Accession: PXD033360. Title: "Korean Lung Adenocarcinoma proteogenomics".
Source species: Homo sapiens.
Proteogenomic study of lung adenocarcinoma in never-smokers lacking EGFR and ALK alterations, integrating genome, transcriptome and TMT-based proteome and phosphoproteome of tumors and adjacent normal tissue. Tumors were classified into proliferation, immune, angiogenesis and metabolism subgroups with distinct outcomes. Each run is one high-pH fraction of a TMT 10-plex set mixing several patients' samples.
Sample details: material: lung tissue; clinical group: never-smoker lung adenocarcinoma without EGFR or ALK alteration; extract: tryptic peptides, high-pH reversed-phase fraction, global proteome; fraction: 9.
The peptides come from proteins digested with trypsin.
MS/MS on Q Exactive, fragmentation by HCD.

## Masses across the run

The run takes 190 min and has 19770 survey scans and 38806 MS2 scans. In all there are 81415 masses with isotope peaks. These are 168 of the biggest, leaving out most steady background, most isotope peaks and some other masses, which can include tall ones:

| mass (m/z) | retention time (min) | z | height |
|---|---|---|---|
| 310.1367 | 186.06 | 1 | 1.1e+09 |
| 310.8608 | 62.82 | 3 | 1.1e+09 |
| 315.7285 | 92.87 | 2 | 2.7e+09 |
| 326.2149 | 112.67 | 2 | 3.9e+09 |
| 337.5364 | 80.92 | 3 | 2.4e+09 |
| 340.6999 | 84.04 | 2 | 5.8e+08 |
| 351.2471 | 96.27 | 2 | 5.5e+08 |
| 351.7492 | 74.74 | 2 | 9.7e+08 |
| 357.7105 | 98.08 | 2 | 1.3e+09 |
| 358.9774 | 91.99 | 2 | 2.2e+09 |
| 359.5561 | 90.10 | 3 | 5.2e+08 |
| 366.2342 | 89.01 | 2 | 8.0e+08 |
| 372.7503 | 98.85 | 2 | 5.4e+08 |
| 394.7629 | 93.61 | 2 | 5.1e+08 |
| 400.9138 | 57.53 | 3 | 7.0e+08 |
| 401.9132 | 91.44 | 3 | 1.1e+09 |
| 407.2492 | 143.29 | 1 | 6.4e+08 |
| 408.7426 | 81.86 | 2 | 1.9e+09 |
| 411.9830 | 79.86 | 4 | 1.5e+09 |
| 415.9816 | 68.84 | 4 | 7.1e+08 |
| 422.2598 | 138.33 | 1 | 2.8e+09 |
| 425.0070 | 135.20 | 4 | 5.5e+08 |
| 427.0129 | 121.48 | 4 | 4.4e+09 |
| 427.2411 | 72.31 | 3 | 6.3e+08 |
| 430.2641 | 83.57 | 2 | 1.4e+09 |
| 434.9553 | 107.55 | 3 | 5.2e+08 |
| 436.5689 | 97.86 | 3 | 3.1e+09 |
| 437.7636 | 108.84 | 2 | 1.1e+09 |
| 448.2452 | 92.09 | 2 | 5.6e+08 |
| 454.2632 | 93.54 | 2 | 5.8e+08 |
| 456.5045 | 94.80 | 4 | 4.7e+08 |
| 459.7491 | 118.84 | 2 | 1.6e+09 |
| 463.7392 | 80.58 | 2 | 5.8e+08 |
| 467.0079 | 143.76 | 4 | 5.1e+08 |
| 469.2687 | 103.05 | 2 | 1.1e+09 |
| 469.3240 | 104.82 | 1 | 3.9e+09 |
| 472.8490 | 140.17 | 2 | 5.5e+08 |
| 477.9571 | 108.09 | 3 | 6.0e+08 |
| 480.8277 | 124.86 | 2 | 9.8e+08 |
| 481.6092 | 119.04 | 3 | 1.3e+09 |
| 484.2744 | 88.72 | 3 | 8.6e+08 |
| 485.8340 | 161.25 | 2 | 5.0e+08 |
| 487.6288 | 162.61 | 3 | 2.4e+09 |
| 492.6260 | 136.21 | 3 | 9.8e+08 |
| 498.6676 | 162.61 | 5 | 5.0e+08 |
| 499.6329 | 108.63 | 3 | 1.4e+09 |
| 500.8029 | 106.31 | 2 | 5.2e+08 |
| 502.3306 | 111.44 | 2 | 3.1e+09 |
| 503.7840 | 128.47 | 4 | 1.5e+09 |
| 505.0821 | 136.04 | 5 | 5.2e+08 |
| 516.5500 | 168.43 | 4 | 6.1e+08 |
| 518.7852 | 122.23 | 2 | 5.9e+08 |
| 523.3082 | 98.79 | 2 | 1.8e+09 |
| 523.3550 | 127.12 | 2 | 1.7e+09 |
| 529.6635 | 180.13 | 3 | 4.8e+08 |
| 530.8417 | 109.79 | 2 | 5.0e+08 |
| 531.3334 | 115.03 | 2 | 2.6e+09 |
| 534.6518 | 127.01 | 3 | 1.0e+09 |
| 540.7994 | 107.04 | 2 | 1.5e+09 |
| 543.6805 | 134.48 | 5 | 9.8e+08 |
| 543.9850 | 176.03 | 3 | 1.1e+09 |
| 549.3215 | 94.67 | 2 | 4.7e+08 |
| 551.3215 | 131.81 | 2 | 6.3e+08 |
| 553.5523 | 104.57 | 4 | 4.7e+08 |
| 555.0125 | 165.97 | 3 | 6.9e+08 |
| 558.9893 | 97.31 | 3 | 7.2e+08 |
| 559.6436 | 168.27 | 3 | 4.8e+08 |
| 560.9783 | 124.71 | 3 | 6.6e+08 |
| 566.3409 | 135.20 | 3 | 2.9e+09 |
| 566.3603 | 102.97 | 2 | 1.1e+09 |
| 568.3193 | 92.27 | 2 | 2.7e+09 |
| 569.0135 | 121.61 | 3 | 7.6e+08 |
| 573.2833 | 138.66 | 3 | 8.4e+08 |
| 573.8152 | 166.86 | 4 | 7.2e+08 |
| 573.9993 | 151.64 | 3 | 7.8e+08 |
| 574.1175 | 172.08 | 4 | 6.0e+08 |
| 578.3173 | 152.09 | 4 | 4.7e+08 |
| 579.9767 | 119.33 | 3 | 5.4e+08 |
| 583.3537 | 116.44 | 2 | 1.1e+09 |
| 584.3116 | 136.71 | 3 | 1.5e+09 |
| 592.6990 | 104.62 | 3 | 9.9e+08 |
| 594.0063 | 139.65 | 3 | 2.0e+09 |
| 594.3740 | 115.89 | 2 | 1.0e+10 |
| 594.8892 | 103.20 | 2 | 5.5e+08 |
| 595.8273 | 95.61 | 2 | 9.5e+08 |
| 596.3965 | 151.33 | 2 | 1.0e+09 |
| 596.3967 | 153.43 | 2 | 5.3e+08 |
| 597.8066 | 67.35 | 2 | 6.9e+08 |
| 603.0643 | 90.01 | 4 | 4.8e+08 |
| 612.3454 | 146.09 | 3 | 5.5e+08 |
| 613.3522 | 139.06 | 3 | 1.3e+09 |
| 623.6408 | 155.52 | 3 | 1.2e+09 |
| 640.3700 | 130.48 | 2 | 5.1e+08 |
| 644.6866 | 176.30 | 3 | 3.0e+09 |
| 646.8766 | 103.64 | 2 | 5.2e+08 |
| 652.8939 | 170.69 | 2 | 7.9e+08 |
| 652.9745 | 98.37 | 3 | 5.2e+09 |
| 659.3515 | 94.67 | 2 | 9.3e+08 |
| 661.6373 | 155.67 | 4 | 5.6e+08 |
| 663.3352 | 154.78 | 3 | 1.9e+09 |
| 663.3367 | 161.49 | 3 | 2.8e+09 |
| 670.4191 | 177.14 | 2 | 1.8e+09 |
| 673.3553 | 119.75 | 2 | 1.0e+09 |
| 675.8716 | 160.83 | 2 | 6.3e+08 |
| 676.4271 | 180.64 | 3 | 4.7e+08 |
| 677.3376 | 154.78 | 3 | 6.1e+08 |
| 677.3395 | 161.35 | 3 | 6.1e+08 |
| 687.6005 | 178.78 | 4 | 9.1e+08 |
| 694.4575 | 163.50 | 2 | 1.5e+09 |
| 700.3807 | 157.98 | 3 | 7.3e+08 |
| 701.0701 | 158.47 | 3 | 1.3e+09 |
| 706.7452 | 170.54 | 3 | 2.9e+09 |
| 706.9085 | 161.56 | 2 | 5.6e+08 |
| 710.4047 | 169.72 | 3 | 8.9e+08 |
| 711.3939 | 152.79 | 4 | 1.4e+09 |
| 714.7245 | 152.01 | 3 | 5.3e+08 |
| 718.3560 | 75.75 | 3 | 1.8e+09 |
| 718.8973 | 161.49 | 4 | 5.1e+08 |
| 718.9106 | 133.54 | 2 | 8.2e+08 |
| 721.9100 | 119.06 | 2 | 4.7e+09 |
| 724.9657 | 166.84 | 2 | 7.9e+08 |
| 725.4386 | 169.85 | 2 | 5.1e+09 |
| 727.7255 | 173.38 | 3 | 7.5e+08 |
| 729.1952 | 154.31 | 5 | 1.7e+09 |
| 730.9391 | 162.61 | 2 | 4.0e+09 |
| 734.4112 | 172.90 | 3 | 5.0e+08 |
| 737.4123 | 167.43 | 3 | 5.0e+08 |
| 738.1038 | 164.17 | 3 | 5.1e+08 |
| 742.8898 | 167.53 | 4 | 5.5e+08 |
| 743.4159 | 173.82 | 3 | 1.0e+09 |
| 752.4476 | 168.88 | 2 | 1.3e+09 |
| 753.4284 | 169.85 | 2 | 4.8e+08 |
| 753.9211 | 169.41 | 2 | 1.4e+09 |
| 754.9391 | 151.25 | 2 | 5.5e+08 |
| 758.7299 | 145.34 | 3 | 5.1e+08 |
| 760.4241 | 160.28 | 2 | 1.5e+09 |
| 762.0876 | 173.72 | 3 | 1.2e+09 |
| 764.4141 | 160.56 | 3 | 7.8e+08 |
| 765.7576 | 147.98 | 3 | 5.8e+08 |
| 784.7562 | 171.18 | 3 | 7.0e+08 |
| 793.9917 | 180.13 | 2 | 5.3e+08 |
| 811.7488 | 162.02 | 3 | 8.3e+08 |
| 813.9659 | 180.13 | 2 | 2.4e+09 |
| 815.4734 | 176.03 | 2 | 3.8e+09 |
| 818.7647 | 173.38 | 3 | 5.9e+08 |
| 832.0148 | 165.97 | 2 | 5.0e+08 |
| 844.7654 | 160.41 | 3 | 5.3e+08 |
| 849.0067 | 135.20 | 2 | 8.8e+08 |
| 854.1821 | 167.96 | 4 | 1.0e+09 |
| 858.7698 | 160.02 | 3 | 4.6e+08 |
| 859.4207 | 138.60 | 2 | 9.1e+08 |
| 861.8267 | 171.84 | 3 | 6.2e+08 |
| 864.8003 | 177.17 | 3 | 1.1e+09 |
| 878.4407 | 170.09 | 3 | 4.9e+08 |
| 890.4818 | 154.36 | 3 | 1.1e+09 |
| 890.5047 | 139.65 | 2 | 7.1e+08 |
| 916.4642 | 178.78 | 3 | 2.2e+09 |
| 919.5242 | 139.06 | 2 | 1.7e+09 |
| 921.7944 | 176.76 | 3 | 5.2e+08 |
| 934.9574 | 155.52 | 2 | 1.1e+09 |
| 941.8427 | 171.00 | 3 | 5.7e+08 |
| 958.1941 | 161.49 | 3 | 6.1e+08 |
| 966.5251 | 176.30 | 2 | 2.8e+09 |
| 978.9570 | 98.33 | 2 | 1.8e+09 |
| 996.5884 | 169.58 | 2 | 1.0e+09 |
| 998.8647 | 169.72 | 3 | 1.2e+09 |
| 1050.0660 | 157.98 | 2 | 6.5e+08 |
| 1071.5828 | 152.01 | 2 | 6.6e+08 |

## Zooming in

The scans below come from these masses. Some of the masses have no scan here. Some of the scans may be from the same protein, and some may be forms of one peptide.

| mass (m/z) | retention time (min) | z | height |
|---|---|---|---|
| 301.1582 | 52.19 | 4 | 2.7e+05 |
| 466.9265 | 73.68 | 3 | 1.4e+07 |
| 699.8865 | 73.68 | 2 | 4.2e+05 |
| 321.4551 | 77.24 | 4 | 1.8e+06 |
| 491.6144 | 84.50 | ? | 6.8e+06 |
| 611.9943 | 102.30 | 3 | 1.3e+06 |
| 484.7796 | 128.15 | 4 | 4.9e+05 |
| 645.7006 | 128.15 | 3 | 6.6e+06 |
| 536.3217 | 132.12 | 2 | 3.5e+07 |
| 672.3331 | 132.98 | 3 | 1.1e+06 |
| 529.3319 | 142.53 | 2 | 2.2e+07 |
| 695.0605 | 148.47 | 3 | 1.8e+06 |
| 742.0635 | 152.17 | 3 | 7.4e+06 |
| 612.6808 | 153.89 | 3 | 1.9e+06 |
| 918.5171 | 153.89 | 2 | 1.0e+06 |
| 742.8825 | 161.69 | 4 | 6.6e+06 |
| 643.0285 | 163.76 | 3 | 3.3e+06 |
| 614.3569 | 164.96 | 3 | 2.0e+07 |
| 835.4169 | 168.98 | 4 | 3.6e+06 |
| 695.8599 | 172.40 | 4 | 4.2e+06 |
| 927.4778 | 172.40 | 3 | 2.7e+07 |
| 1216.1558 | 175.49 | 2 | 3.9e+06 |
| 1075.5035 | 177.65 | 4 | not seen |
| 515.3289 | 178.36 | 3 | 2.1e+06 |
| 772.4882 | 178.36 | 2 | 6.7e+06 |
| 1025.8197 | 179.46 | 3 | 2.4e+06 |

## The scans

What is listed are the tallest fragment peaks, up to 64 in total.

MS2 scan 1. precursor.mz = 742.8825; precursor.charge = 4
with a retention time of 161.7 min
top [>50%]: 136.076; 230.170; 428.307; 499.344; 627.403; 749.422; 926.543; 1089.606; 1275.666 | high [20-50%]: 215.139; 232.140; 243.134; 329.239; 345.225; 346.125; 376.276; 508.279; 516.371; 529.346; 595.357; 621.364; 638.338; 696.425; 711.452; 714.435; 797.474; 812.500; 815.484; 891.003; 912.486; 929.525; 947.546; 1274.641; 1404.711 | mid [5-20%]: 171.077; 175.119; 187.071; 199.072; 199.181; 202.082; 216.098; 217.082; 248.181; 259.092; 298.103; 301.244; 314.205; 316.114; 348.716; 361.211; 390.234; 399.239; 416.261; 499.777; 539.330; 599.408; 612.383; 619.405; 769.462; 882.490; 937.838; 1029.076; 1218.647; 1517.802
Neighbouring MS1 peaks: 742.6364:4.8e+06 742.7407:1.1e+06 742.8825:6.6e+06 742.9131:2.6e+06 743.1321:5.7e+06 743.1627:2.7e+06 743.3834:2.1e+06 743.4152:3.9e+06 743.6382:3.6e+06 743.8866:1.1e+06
Ions assigned: 499.344 = b3; 627.403 = b4; 136.076 = Y immonium; 428.307 = b2; 230.170 = intact tag; 926.543 = y9-CH4SO; 1275.666 = y12-CH4SO; 1089.606 = y10-CH4SO; 711.452 = y7-CH4SO; 345.225 = y3; 812.500 = y8-CH4SO; 714.435 = b5; 329.239 = b1; 215.139 = internal-EI-CO; 243.134 = internal-EI; 815.484 = b6; 696.425 = b5-H2O; 1404.711 = y13-CH4SO; 1274.641 = b10; 929.525 = b7; 529.346 = y5; 232.140 = y2; 346.125 = internal-SEE; 797.474 = b6-H2O; 259.092 = internal-EE; 217.082 = internal-SE; 316.114 = internal-EGE; 416.261 = y4; 599.408 = a4; 301.244 = a1; 175.119 = y1; 199.072 = internal-SE-H2O; 1517.802 = y14-CH4SO; 612.383 = y6-CH4SO; 399.239 = y4-NH3; 216.098 = internal-QS; 298.103 = internal-EGE-H2O; 202.082 = internal-NS; 187.071 = internal-EG; 1218.647 = y11-CH4SO
Assignment: [+229.1629]-VVAQSTNSEEIIEGEYNTVM[+15.9949]LAIGR, probability 0.99
Protein: Thioredoxin reductase 1, cytoplasmic (TXNRD1, Q16881)

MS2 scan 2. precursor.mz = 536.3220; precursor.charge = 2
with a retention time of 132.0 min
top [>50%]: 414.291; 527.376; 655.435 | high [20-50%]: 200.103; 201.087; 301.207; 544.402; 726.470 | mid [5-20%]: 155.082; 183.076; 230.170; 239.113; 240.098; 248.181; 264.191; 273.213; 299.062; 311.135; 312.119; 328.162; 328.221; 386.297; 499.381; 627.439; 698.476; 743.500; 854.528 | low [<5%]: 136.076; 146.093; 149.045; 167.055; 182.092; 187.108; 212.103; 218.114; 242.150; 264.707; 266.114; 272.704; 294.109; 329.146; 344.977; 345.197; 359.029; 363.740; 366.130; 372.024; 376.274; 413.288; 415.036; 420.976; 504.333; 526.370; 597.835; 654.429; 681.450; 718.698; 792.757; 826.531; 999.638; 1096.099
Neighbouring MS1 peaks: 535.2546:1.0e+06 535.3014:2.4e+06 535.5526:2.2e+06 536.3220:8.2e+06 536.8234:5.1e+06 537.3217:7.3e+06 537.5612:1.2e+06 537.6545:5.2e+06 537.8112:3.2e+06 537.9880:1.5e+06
Ions assigned: 414.291 = b2; 527.376 = b3; 655.435 = b4; 200.103 = y2-H2O; 201.087 = y2-NH3; 301.207 = b1; 726.470 = b5; 230.170 = intact tag; 627.439 = a4; 499.381 = a3; 386.297 = a2; 273.213 = a1; 328.162 = y3-H2O; 854.528 = b6; 698.476 = a5; 218.114 = y2; 826.531 = a6; 329.146 = y3-NH3; 242.150 = internal-LQ
Assignment: [+229.1629]-ALLQAQQA, probability 0.99
Protein: Argininosuccinate lyase (ASL, P04424)

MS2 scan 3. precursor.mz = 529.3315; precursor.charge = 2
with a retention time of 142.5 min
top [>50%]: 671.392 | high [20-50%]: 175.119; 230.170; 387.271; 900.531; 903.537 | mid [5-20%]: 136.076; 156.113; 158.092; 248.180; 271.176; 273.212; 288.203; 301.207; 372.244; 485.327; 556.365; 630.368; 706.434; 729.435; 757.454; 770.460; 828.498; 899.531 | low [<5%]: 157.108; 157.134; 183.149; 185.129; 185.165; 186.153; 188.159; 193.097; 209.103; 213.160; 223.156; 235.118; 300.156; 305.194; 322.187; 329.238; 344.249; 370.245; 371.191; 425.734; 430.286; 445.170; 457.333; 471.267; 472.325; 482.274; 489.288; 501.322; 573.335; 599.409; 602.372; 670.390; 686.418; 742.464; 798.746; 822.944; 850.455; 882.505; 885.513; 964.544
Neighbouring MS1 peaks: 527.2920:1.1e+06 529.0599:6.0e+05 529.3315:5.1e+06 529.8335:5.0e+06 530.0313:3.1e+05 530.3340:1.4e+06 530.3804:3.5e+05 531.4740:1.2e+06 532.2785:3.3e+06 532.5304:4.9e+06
Ions assigned: 671.392 = b5; 175.119 = y1; 387.271 = y3; 230.170 = intact tag; 485.327 = b3; 770.460 = b6; 372.244 = b2; 301.207 = b1; 271.176 = y2-NH3; 556.365 = b4; 757.454 = y7; 158.092 = y1-NH3; 273.212 = a1; 288.203 = y2; 573.335 = y5; 185.165 = internal-VL-CO; 457.333 = a3; 686.418 = y6; 300.156 = internal-LAD; 185.129 = internal-AL; 742.464 = a6; 371.191 = internal-ALAD; 344.249 = a2; 213.160 = internal-VL; 157.134 = internal-AL-CO; 157.108 = y1-H2O; 370.245 = y3-NH3
Assignment: [+229.1629]-AALADVLR, probability 0.99
Protein: Echinoderm microtubule-associated protein-like 4 (EML4, Q9HC35)

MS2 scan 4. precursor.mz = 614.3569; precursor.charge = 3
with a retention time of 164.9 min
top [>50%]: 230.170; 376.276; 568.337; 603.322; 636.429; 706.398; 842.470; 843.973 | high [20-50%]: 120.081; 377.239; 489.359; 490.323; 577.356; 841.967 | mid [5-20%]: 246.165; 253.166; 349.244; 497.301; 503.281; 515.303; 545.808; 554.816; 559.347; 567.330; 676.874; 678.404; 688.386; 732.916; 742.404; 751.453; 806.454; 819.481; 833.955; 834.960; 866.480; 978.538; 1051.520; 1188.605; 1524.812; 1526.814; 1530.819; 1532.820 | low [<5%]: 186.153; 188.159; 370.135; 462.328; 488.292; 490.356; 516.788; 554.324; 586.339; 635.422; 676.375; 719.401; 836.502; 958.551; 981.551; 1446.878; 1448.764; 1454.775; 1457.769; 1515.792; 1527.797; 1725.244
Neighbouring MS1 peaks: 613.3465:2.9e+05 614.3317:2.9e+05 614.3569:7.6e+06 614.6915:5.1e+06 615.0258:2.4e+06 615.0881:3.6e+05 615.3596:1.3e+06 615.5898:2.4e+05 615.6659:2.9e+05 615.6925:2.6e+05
Ions assigned: 230.170 = intact tag; 376.276 = y1; 706.398 = b4; 636.429 = y3; 603.322 = b8 2+; 568.337 = y7 2+; 489.359 = y2; 377.239 = b1; 577.356 = b3; 120.081 = F immonium; 490.323 = b2; 678.404 = a4; 349.244 = a1; 866.480 = y5; 545.808 = b7 2+; 732.916 = y10 2+; 751.453 = y4; 1188.605 = b8-NH3; 819.481 = b5; 688.386 = b4-H2O; 559.347 = b3-H2O; 503.281 = y6-NH3 2+; 462.328 = a2; 958.551 = b6-NH3; 1448.764 = b10-NH3; 676.375 = y9 2+; 488.292 = b6 2+
Assignment: [+229.1629]-FISELRDDFLK[+229.1629], probability 0.99
Protein: Cytochrome P450 7B1 (CYP7B1, O75881)

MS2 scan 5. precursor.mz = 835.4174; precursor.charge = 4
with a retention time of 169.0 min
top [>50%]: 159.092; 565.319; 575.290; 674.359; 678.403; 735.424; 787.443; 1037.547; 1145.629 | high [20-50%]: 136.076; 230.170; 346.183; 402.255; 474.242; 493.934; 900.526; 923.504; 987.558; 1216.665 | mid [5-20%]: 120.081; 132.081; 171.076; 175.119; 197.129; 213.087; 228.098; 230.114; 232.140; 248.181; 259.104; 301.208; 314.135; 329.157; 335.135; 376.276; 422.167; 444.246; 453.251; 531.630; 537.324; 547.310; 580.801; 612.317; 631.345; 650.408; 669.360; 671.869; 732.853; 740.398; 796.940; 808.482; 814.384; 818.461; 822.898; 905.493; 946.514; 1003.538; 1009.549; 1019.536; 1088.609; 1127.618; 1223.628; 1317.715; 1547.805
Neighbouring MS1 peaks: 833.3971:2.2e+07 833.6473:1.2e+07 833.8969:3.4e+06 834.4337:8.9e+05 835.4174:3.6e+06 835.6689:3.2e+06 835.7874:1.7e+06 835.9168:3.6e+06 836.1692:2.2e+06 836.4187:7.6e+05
Ions assigned: 674.359 = y6; 575.290 = y5; 565.319 = b3; 159.092 = W immonium; 787.443 = y7; 678.403 = b4; 1037.547 = b8; 735.424 = b5; 1145.629 = y11; 987.558 = y9; 402.255 = b2; 136.076 = Y immonium; 474.242 = y4; 900.526 = y8; 230.170 = intact tag; 923.504 = b7; 1216.665 = y12; 346.183 = y3; 905.493 = b7-H2O; 120.081 = F immonium; 1019.536 = b8-H2O; 1317.715 = y13; 537.324 = a3; 301.208 = b1; 175.119 = y1; 329.157 = y3-NH3; 1088.609 = y10; 1547.805 = y15; 818.461 = b6-H2O; 230.114 = internal-TQ; 1009.549 = a8; 259.104 = internal-SGN; 232.140 = y2; 1127.618 = y11-H2O; 650.408 = a4; 1223.628 = b9; 422.167 = internal-SGNY; 547.310 = b3-H2O; 335.135 = internal-GNY
Assignment: [+229.1629]-ATYIGTSNWSGNYFTETAGTSLLVTQNGR, probability 0.99
Protein: 5'-3' exonuclease PLD3 (PLD3, Q8IV08)

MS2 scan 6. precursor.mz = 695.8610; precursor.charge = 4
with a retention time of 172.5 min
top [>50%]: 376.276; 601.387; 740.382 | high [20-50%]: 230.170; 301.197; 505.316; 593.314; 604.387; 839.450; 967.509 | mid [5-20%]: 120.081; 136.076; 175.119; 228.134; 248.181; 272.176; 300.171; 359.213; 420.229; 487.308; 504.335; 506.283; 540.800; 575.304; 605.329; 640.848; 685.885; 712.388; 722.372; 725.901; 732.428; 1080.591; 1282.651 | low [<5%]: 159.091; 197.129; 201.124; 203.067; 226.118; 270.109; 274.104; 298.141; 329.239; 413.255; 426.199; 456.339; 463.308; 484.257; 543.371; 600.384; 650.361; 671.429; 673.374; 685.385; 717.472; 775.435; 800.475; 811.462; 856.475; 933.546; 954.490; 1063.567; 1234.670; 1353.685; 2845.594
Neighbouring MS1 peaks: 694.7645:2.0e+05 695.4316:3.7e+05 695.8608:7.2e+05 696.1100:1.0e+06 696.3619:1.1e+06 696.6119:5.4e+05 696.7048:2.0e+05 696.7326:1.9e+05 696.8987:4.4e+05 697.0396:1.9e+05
Ions assigned: 601.387 = y3; 740.382 = b4; 376.276 = y1; 839.450 = b5; 967.509 = b6; 230.170 = intact tag; 593.314 = b3; 301.197 = y3 2+; 504.335 = y2; 732.428 = y4; 120.081 = F immonium; 136.076 = Y immonium; 712.388 = a4; 487.308 = y2-NH3; 506.283 = b2; 575.304 = b3-H2O; 359.213 = b1; 722.372 = b4-H2O; 1282.651 = b9; 1080.591 = b7; 228.134 = internal-VQ; 274.104 = internal-SDA; 1353.685 = b10; 203.067 = internal-SD; 201.124 = internal-LS; 226.118 = internal-PQ; 1063.567 = b7-NH3
Assignment: [+229.1629]-EFSFVQLSDAYSTGSSLMPQK[+229.1629], probability 0.99
Protein: Argininosuccinate lyase (ASL, P04424)

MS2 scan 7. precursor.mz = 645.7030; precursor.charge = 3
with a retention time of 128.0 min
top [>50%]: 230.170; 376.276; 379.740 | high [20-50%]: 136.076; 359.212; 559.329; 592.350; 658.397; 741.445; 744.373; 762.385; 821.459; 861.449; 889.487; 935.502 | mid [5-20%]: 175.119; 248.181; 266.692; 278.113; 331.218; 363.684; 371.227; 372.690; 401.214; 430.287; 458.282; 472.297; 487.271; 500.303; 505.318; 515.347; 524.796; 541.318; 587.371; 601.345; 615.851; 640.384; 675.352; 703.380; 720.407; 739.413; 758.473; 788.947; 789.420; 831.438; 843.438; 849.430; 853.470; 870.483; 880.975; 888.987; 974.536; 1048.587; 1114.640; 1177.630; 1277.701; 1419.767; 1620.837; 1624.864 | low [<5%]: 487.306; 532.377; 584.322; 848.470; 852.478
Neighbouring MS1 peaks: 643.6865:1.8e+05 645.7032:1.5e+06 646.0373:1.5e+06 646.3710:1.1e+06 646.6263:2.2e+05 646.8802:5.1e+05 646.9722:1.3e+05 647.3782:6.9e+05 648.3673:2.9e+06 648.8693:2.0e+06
Ions assigned: 230.170 = intact tag; 376.276 = y1; 379.740 = y4 2+; 658.397 = b4; 741.445 = y4-NH3; 359.212 = b1; 935.502 = b6; 559.329 = b3; 136.076 = Y immonium; 821.459 = b5; 758.473 = y4; 458.282 = b2; 371.227 = y4-NH3 2+; 266.692 = y2 2+; 1177.630 = b8; 788.947 = y11 2+; 1277.701 = y8; 278.113 = internal-YN; 1048.587 = b7; 739.413 = y10 2+; 1114.640 = y7; 430.287 = a2; 640.384 = b4-H2O; 515.347 = y2-NH3; 541.318 = b3-H2O; 870.483 = y5-NH3; 532.377 = y2
Assignment: [+229.1629]-EVTVYNLEPERK[+229.1629], probability 0.99
Protein: Tenascin-X (TNXB, P22105)

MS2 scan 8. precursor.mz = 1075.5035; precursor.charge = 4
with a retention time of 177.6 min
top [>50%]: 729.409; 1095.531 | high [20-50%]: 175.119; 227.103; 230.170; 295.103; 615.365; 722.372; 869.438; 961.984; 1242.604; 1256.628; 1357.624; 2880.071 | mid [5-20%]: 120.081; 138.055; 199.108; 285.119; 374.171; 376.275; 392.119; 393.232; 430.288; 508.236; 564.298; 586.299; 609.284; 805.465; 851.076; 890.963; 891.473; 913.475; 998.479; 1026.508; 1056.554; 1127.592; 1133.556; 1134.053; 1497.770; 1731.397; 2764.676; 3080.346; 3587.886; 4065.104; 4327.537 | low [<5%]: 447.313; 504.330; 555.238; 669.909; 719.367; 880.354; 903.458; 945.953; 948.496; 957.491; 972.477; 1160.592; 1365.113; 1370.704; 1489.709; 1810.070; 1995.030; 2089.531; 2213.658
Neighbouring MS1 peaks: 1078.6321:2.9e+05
Ions assigned: 1095.531 = y9; 729.409 = b5; 1357.624 = y11; 230.170 = intact tag; 1242.604 = y10; 1256.628 = b10; 615.365 = b4; 869.438 = y7; 227.103 = internal-PE; 175.119 = y1; 722.372 = y6; 609.284 = y5; 1056.554 = b8; 374.171 = internal-FPE; 120.081 = F immonium; 199.108 = internal-PT; 998.479 = y8; 1497.770 = b12; 1127.592 = b9; 430.288 = b2; 508.236 = y4
Assignment: [+229.1629]-SLGQNPTEAELQDMINEVDADGNGTIDFPEFLTMMAR, probability 0.90
Protein: Calmodulin-1 (CALM1, P0DP23)

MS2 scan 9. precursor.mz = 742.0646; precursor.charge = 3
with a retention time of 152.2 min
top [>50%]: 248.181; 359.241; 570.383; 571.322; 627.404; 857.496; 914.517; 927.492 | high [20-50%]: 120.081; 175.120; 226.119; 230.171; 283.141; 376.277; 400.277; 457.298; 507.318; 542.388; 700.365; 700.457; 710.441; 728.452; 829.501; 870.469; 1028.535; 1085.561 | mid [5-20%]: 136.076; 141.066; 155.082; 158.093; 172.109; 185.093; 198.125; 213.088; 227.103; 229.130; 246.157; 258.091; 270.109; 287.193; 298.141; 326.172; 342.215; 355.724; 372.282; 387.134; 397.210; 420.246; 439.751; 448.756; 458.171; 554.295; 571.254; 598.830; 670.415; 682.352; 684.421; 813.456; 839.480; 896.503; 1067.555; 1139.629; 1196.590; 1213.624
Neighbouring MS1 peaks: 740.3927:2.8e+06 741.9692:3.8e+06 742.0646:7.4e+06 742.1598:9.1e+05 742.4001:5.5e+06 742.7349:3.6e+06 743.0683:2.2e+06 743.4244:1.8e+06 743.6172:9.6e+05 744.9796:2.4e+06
Ions assigned: 571.322 = y5; 914.517 = b8; 359.241 = y3; 857.496 = b7; 927.492 = y9; 627.404 = b5; 570.383 = b4; 1085.561 = y11; 457.298 = b3; 230.171 = intact tag; 728.452 = b6; 870.469 = y8; 226.119 = internal-PQ; 175.120 = y1; 700.365 = y6; 710.441 = b6-H2O; 829.501 = a7; 542.388 = a4; 700.457 = a6; 400.277 = b2; 1028.535 = y10; 283.141 = internal-GPQ; 213.088 = internal-PD; 1196.590 = y12-NH3; 554.295 = y5-NH3; 155.082 = internal-GP; 287.193 = b1; 372.282 = a2; 1067.555 = y11-H2O; 896.503 = b8-H2O; 839.480 = b7-H2O; 813.456 = y7; 1139.629 = b10; 246.157 = y2; 326.172 = internal-PDL; 682.352 = y6-H2O; 158.093 = y1-NH3; 227.103 = internal-EP; 198.125 = internal-PQ-CO; 185.093 = internal-PD-CO; 1213.624 = y12; 342.215 = y3-NH3; 397.210 = internal-GLEP; 229.130 = y2-NH3
Assignment: [+229.1629]-GLGLGTEGPQGTGGLEPDLAR, probability 0.99
Protein: E3 ubiquitin-protein ligase RNF31 (RNF31, Q96EP0)

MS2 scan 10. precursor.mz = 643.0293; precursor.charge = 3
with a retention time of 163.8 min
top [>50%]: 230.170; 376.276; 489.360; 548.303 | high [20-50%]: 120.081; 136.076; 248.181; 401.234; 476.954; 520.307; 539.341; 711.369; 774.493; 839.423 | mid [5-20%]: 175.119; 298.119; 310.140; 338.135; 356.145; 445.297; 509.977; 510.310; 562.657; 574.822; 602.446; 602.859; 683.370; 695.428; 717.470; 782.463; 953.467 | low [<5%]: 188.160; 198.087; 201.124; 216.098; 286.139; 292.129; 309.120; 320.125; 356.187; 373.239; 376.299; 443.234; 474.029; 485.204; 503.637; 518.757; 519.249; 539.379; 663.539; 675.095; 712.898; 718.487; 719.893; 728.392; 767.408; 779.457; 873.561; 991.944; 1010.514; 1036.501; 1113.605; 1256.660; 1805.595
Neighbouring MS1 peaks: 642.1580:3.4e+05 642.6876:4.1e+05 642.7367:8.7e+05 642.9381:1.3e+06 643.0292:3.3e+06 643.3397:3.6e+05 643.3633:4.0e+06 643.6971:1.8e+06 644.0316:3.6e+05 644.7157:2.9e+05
Ions assigned: 376.276 = y1; 548.303 = b3; 489.360 = y2; 230.170 = intact tag; 136.076 = Y immonium; 774.493 = y5; 711.369 = b4; 120.081 = F immonium; 839.423 = b5; 520.307 = a3; 401.234 = b2; 602.446 = y3; 683.370 = a4; 953.467 = b6; 717.470 = y4; 198.087 = internal-NT-H2O; 373.239 = a2; 1036.501 = b7-H2O; 873.561 = y6; 292.129 = internal-YQ; 216.098 = internal-NT; 201.124 = internal-TV; 286.139 = internal-GDL
Assignment: [+229.1629]-GNFYQNTVGDLLK[+229.1629], probability 0.99
Protein: 2-5A-dependent ribonuclease (RNASEL, Q05823)

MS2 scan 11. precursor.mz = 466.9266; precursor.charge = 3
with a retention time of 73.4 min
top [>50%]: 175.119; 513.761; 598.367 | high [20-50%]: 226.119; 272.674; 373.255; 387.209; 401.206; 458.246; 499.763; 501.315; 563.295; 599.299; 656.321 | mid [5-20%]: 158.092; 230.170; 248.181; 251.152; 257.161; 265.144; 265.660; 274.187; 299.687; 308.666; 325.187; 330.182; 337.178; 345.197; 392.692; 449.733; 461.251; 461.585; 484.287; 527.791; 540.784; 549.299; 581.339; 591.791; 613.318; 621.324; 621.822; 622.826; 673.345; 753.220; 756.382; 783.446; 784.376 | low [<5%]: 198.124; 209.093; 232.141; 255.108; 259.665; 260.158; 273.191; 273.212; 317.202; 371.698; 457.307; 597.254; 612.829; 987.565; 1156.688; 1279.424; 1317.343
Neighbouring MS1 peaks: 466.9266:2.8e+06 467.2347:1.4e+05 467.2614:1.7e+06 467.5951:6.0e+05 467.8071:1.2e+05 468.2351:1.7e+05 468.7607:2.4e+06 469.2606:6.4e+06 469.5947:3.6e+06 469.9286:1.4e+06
Ions assigned: 513.761 = b7 2+; 598.367 = y5; 175.119 = y1; 656.321 = b4-NH3; 401.206 = b5 2+; 501.315 = y4; 373.255 = y3; 226.119 = internal-QP; 563.295 = b8 2+; 599.299 = b3-NH3; 325.187 = internal-PQV; 783.446 = y7; 449.733 = b6 2+; 527.791 = y9 2+; 230.170 = intact tag; 392.692 = b5-NH3 2+; 461.585 = parent-NH3 3+ M+1; 158.092 = y1-NH3; 257.161 = y2-NH3; 784.376 = b5-NH3; 673.345 = b4; 345.197 = b1; 461.251 = parent-NH3 3+; 308.666 = b3 2+; 581.339 = y5-NH3; 274.187 = y2; 484.287 = y4-NH3; 299.687 = y5 2+; 337.178 = b4 2+; 251.152 = b2 2+; 612.829 = b9 2+; 317.202 = a1; 198.124 = internal-QP-CO
Assignment: [+229.1629]-DRDGQPQVVR, probability 0.99
Protein: Tenascin-X (TNXB, P22105)

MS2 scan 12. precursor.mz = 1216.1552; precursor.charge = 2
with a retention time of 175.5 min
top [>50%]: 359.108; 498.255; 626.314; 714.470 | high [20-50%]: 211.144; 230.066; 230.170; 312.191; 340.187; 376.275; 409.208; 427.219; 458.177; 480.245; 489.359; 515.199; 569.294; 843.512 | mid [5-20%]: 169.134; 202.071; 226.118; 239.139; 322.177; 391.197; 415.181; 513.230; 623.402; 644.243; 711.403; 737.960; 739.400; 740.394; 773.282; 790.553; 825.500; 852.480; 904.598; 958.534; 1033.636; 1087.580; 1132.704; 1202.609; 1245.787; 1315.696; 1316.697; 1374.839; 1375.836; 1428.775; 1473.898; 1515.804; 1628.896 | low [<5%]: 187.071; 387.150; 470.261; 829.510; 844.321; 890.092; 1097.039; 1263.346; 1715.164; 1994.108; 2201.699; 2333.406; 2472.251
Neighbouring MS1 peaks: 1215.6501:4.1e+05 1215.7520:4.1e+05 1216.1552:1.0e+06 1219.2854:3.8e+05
Ions assigned: 626.314 = b7-CH4SO; 714.470 = y4; 498.255 = b5-CH4SO; 340.187 = b3-CH4SO; 376.275 = y1; 569.294 = b6-CH4SO; 230.170 = intact tag; 427.219 = b4-CH4SO; 489.359 = y2; 843.512 = y5; 1202.609 = y8; 825.500 = y5-H2O; 1087.580 = y7; 1316.697 = y9 M+1; 239.139 = b2-CH4SO; 739.400 = b8-CH4SO; 1515.804 = y11; 1315.696 = y9; 1628.896 = y12; 958.534 = y6; 852.480 = b9-CH4SO; 1428.775 = y10
Assignment: [+42.0106]-M[+15.9949]ITSAAGIISLLDEDEPQLK[+229.1629], probability 0.90
Protein: 26S proteasome non-ATPase regulatory subunit 1 (PSMD1, Q99460)

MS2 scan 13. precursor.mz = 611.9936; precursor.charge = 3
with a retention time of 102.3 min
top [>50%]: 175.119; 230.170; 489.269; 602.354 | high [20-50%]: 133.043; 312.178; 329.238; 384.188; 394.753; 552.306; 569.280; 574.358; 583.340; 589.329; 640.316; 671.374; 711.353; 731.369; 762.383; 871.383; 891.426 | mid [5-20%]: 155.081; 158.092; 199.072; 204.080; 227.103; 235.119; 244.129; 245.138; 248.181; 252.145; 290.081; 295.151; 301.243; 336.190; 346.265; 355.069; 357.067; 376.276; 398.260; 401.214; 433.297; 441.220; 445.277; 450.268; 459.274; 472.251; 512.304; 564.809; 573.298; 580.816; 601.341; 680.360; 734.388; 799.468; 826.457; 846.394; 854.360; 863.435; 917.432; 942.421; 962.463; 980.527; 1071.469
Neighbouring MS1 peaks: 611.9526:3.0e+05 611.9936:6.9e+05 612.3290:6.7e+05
Ions assigned: 175.119 = y1; 230.170 = intact tag; 731.369 = y7; 589.329 = b3-NH3; 552.306 = b8 2+; 384.188 = y3-NH3; 401.214 = y3; 846.394 = y8; 472.251 = y4; 573.298 = y5; 158.092 = y1-NH3; 580.816 = b9 2+; 917.432 = y9; 799.468 = b5-NH3; 459.274 = b6 2+; 450.268 = b6-H2O 2+
Assignment: [+229.1629]-RYGPLTADGTTAPER, probability 0.99
Protein: Tenascin-X (TNXB, P22105)

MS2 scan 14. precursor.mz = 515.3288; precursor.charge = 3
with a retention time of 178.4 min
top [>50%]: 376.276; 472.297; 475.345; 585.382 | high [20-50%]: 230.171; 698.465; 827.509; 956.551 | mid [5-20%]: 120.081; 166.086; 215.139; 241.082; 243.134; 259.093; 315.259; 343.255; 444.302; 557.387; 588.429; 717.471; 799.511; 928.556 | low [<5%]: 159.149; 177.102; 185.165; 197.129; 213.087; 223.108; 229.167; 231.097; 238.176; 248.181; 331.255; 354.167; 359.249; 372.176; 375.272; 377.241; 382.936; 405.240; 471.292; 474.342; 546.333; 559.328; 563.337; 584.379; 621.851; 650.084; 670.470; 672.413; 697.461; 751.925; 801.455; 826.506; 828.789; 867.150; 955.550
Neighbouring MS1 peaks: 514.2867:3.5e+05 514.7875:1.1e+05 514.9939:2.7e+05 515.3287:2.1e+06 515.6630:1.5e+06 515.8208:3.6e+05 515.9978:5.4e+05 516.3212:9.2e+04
Ions assigned: 376.276 = y1; 475.345 = y2; 585.382 = b3; 472.297 = b2; 827.509 = b5; 698.465 = b4; 956.551 = b6; 230.171 = intact tag; 588.429 = y3; 557.387 = a3; 343.255 = b1; 717.471 = y4; 259.093 = internal-EE; 241.082 = internal-EE-H2O; 444.302 = a2; 799.511 = a5; 315.259 = a1; 215.139 = internal-EI-CO; 928.556 = a6; 243.134 = internal-EI; 231.097 = internal-EE-CO; 670.470 = a4; 359.249 = y1-NH3; 372.176 = internal-LEE; 354.167 = internal-LEE-H2O; 238.176 = y2 2+
Assignment: [+229.1629]-LEILEELVK[+229.1629], probability 0.99
Protein: Tenascin-X (TNXB, P22105)

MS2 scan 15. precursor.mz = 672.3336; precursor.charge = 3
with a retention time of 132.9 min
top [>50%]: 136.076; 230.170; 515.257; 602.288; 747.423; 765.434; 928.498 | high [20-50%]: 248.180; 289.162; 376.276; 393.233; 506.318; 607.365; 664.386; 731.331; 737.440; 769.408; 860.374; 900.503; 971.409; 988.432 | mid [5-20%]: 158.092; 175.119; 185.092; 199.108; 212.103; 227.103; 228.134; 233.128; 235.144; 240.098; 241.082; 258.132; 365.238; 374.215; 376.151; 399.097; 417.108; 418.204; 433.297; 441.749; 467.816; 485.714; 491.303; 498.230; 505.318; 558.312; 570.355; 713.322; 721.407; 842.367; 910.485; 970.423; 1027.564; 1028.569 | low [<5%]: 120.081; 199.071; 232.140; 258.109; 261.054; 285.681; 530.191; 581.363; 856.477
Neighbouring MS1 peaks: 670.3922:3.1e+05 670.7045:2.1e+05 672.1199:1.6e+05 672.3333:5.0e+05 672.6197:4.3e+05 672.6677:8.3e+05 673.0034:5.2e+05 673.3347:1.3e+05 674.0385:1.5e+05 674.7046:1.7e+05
Ions assigned: 136.076 = Y immonium; 765.434 = b5; 928.498 = b6; 747.423 = b5-H2O; 602.288 = y6; 230.170 = intact tag; 515.257 = y5; 860.374 = y8; 289.162 = y3; 731.331 = y7; 506.318 = b2; 393.233 = b1; 664.386 = b4; 900.503 = a6; 607.365 = b3; 988.432 = y9; 971.409 = y9-NH3; 737.440 = a5; 175.119 = y1; 910.485 = b6-H2O; 365.238 = a1; 498.230 = y5-NH3; 227.103 = internal-PE; 842.367 = y8-H2O; 485.714 = y9-H2O 2+; 228.134 = internal-VQ; 418.204 = y4; 240.098 = internal-QE-H2O; 970.423 = y9-H2O; 158.092 = y1-NH3; 1028.569 = b7 M+1; 258.132 = y5 2+; 1027.564 = b7; 713.322 = y7-H2O; 185.092 = internal-SP; 199.108 = internal-PE-CO; 232.140 = y2; 258.109 = internal-QE
Assignment: [+229.1629]-YLTGTYVQEESPEGGR, probability 0.99
Protein: Arf-GAP with GTPase, ANK repeat and PH domain-containing protein 1 (AGAP1, Q9UPQ3) (or a close relative)

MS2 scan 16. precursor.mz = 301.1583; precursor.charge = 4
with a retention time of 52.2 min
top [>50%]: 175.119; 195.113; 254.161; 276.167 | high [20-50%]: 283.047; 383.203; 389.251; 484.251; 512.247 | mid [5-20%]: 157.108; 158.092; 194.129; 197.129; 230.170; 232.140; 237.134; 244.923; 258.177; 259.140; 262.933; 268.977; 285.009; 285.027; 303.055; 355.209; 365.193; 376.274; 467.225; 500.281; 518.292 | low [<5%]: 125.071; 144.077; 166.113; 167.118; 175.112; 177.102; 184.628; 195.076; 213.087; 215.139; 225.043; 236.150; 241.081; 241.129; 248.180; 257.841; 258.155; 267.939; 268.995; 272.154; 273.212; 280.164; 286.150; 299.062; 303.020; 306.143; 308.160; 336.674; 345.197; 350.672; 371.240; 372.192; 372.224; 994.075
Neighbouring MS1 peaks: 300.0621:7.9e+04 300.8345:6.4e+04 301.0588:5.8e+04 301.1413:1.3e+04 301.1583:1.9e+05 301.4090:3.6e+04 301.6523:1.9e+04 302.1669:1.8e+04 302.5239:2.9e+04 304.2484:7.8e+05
Ions assigned: no ion series assigned
Assignment: unknown

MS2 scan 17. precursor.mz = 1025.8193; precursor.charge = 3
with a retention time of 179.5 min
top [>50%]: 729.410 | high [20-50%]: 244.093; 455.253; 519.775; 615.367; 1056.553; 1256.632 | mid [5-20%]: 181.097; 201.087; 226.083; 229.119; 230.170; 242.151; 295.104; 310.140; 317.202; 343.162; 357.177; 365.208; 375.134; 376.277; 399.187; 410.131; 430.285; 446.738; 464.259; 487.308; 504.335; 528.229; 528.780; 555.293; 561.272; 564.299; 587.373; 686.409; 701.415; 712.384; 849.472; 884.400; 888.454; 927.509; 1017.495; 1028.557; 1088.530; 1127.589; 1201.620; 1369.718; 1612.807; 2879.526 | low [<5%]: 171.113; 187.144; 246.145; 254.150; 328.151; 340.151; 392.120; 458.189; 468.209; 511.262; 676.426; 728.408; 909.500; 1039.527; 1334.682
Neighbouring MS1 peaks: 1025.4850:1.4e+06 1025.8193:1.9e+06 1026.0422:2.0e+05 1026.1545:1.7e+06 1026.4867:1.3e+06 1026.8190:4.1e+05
Relative to scan 8, this peptide measures about 1223.55 Da lighter. Shared peaks include scan 8's b2, b4, b5, b8, b9 and b10.
Ions assigned: 729.410 = b5; 615.367 = b4; 1056.553 = b8; 1256.632 = b10; 244.093 = internal-QD; 1127.589 = b9; 357.177 = internal-LQD; 927.509 = b7; 230.170 = intact tag; 701.415 = a5; 310.140 = internal-PTE-H2O; 430.285 = b2; 201.087 = internal-EA; 487.308 = b3; 317.202 = b1; 528.229 = internal-PTEAE; 242.151 = internal-LQ; 1369.718 = b11; 587.373 = a4; 1612.807 = b13; 343.162 = internal-NEV; 1028.557 = a8; 399.187 = internal-PTEA; 375.134 = internal-QDM; 229.119 = y2-H2O; 712.384 = b5-NH3; 909.500 = b7-H2O; 1039.527 = b8-NH3; 171.113 = internal-LG; 328.151 = internal-PTE; 458.189 = internal-NEVD
Assignment: [+229.1629]-SLGQNPTEAELQDMINEVDADGNGTID, probability 0.90
Protein: Calmodulin-1 (CALM1, P0DP23)

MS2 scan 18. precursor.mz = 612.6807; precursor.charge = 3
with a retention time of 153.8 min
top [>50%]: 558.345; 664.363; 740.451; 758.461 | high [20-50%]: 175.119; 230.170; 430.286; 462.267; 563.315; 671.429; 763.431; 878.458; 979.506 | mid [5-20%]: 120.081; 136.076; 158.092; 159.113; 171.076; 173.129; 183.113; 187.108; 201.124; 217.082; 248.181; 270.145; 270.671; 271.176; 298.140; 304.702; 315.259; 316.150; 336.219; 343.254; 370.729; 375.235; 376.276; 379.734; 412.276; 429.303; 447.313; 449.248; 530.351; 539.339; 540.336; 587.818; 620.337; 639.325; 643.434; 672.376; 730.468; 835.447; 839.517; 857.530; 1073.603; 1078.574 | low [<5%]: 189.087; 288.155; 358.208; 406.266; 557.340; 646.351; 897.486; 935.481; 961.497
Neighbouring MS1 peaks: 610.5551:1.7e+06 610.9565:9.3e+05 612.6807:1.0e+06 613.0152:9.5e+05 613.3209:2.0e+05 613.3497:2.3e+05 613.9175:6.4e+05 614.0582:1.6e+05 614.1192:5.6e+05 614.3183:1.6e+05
Ions assigned: 558.345 = b3; 664.363 = y6; 740.451 = b5-H2O; 758.461 = b5; 671.429 = b4; 763.431 = y7; 979.506 = y9; 430.286 = b2; 878.458 = y8; 563.315 = y5; 230.170 = intact tag; 175.119 = y1; 462.267 = y4; 343.254 = b1; 1073.603 = b8; 530.351 = a3; 217.082 = internal-TD; 187.108 = internal-SV; 201.124 = internal-LS; 643.434 = a4; 159.113 = internal-SV-CO; 540.336 = b3-H2O; 270.145 = internal-SVT-H2O; 857.530 = b6; 173.129 = internal-LS-CO; 375.235 = y3; 1078.574 = y10; 412.276 = b2-H2O; 183.113 = internal-LS-H2O; 298.140 = internal-VTD-H2O; 730.468 = a5; 271.176 = y2-NH3; 158.092 = y1-NH3; 315.259 = a1; 316.150 = internal-VTD; 839.517 = b6-H2O; 171.076 = internal-TS-H2O; 358.208 = y3-NH3; 961.497 = y9-H2O; 189.087 = internal-TS; 288.155 = internal-SVT; 646.351 = y6-H2O
Assignment: [+229.1629]-LSQLSVTDVTTSSLR, probability 0.99
Protein: Tenascin-X (TNXB, P22105) (or a close relative)

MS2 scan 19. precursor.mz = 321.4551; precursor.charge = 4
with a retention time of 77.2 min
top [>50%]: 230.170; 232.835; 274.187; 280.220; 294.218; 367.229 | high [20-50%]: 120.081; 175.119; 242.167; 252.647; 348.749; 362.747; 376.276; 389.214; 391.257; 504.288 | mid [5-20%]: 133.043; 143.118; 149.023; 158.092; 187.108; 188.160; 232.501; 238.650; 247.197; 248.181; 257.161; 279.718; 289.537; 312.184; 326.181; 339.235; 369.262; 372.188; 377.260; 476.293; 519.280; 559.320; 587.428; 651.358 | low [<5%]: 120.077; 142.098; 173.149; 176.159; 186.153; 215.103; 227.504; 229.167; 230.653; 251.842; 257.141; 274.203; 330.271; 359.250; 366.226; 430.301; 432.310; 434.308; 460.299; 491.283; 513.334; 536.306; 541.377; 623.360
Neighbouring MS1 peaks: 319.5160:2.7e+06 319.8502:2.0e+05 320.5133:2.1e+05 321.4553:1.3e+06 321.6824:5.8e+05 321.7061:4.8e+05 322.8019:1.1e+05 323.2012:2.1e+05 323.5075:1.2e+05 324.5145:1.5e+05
Ions assigned: 230.170 = intact tag; 274.187 = y2; 294.218 = b1 2+; 391.257 = b3 2+; 389.214 = y3; 175.119 = y1; 362.747 = b2 2+; 242.167 = b2 3+; 158.092 = y1-NH3; 257.161 = y2-NH3; 587.428 = b1; 559.320 = y5; 372.188 = y3-NH3
Assignment: [+229.1629]-K[+229.1629]HGIDVR, probability 0.99
Protein: Mth938 domain-containing protein (AAMDC, Q9H7C9)

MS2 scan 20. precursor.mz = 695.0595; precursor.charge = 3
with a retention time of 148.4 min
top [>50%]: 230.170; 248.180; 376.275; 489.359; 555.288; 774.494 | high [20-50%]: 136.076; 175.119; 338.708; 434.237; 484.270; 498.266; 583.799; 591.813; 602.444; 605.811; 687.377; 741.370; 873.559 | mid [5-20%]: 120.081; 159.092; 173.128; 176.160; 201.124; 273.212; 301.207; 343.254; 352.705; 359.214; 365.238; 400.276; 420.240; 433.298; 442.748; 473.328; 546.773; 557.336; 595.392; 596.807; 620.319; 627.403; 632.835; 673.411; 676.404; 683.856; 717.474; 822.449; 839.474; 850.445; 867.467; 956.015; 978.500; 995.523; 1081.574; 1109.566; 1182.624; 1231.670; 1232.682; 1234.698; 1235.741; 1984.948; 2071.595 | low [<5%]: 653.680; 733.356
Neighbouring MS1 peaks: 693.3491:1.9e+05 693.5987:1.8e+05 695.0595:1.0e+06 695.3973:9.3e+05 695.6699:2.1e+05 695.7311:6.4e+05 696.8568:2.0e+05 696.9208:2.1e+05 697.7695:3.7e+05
Relative to scan 10, the neutral mass is about 156.09 Da heavier. Shared peaks include that scan's y1, y2, y3, y4, y5 and y6. Shifted by that mass: scan 10's b2 to 557.336 (b3 here), b4 to 867.467 (b5 here), b5 to 995.523 (b6 here), b6 to 1109.566 (b7 here).
Ions assigned: 376.275 = y1; 230.170 = intact tag; 774.494 = y5; 489.359 = y2; 555.288 = b7 2+; 498.266 = b6 2+; 602.444 = y3; 605.811 = b8 2+; 136.076 = Y immonium; 434.237 = b5 2+; 687.377 = b4-NH3; 741.370 = b11 2+; 873.559 = y6; 120.081 = F immonium; 596.807 = b8-H2O 2+; 839.474 = a5; 867.467 = b5; 173.128 = internal-TV-CO; 352.705 = b4 2+; 546.773 = b7-NH3 2+; 717.474 = y4; 683.856 = b10 2+; 995.523 = b6; 1109.566 = b7; 1081.574 = a7; 557.336 = b3; 978.500 = b6-NH3; 201.124 = internal-TV; 850.445 = b5-NH3
Assignment: [+229.1629]-RGNFYQNTVGDLLK[+229.1629], probability 0.99
Protein: 2-5A-dependent ribonuclease (RNASEL, Q05823)

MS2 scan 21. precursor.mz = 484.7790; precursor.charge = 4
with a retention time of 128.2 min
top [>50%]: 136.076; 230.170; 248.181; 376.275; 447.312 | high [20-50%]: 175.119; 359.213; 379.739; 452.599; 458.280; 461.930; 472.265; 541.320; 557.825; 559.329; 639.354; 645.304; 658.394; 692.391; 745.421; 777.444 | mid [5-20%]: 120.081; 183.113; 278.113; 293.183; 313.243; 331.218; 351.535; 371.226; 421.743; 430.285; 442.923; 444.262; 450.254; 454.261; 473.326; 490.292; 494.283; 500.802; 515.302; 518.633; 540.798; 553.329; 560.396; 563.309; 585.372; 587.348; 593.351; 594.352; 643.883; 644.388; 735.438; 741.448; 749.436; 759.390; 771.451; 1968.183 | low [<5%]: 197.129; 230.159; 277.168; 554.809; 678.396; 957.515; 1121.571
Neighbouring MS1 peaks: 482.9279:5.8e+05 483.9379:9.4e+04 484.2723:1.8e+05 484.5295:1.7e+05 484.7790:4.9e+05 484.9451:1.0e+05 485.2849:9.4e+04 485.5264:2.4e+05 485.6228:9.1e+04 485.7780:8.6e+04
Ions assigned: 230.170 = intact tag; 376.275 = y1; 136.076 = Y immonium; 559.329 = b3; 359.213 = b1; 379.739 = y4 2+; 541.320 = b3-H2O; 458.280 = b2; 639.354 = y8 2+; 557.825 = y7 2+; 658.394 = b4; 371.226 = y4-NH3 2+; 500.802 = y6 2+; 644.388 = y3-NH3; 430.285 = a2; 444.262 = y5 2+; 741.448 = y4-NH3
Assignment: [+229.1629]-EVTVYNLEPERK[+229.1629] with an M+1 precursor, probability 0.99
Protein: Tenascin-X (TNXB, P22105)

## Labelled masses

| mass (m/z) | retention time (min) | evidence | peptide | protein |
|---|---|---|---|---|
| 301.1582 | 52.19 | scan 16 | unknown | - |
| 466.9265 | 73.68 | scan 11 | [+229.1629]-DRDGQPQVVR | TNXB |
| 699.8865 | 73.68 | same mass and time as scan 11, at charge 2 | [+229.1629]-DRDGQPQVVR | TNXB |
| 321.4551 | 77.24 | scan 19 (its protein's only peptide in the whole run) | [+229.1629]-K[+229.1629]HGIDVR | AAMDC (rests on one peptide) |
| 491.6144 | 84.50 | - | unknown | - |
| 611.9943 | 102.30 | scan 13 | [+229.1629]-RYGPLTADGTTAPER | TNXB |
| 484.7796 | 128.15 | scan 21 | [+229.1629]-EVTVYNLEPERK[+229.1629] with an M+1 precursor | TNXB |
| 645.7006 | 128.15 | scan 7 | [+229.1629]-EVTVYNLEPERK[+229.1629] | TNXB |
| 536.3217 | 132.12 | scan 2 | [+229.1629]-ALLQAQQA | ASL |
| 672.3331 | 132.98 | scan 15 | [+229.1629]-YLTGTYVQEESPEGGR | AGAP1 (or a close relative) |
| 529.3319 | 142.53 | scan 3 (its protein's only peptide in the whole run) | [+229.1629]-AALADVLR | EML4 (rests on one peptide) |
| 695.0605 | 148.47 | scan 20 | [+229.1629]-RGNFYQNTVGDLLK[+229.1629] | RNASEL |
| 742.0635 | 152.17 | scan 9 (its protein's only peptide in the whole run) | [+229.1629]-GLGLGTEGPQGTGGLEPDLAR | RNF31 (rests on one peptide) |
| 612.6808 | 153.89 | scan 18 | [+229.1629]-LSQLSVTDVTTSSLR | TNXB (or a close relative) |
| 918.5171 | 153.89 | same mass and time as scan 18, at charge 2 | [+229.1629]-LSQLSVTDVTTSSLR | TNXB (or a close relative) |
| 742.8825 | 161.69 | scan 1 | [+229.1629]-VVAQSTNSEEIIEGEYNTVM[+15.9949]LAIGR | TXNRD1 |
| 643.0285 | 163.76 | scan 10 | [+229.1629]-GNFYQNTVGDLLK[+229.1629] | RNASEL |
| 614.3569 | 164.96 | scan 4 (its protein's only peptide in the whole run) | [+229.1629]-FISELRDDFLK[+229.1629] | CYP7B1 (rests on one peptide) |
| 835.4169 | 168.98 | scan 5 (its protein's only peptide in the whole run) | [+229.1629]-ATYIGTSNWSGNYFTETAGTSLLVTQNGR | PLD3 (rests on one peptide) |
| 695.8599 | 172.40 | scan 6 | [+229.1629]-EFSFVQLSDAYSTGSSLMPQK[+229.1629] | ASL |
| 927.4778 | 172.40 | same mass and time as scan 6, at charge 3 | [+229.1629]-EFSFVQLSDAYSTGSSLMPQK[+229.1629] | ASL |
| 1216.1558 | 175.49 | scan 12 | [+42.0106]-M[+15.9949]ITSAAGIISLLDEDEPQLK[+229.1629] | PSMD1 |
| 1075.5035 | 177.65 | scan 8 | [+229.1629]-SLGQNPTEAELQDMINEVDADGNGTIDFPEFLTMMAR | CALM1 |
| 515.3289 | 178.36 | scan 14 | [+229.1629]-LEILEELVK[+229.1629] | TNXB |
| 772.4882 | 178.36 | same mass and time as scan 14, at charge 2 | [+229.1629]-LEILEELVK[+229.1629] | TNXB |
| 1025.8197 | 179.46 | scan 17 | [+229.1629]-SLGQNPTEAELQDMINEVDADGNGTID | CALM1 |

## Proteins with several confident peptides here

- Scans 2 and 6: 2 peptides of Argininosuccinate lyase (ASL, P04424). These scans cover residues 267-287 and 457-464 of its 464 residues.
- Scans 7, 11, 13, 14, 18 and 21: 5 peptides of Tenascin-X (TNXB, P22105). These scans cover residues 107-115, 1235-1249, 1526-1537, 3202-3211 and 3658-3672 of its 4244 residues. 1 of the peptides could also come from a close relative.
- Scans 8 and 17: 2 peptides of Calmodulin-1 (CALM1, P0DP23). These scans cover residues 39-75 of its 149 residues.
- Scans 10 and 20: 2 peptides of 2-5A-dependent ribonuclease (RNASEL, Q05823). These scans cover residues 651-664 of its 741 residues.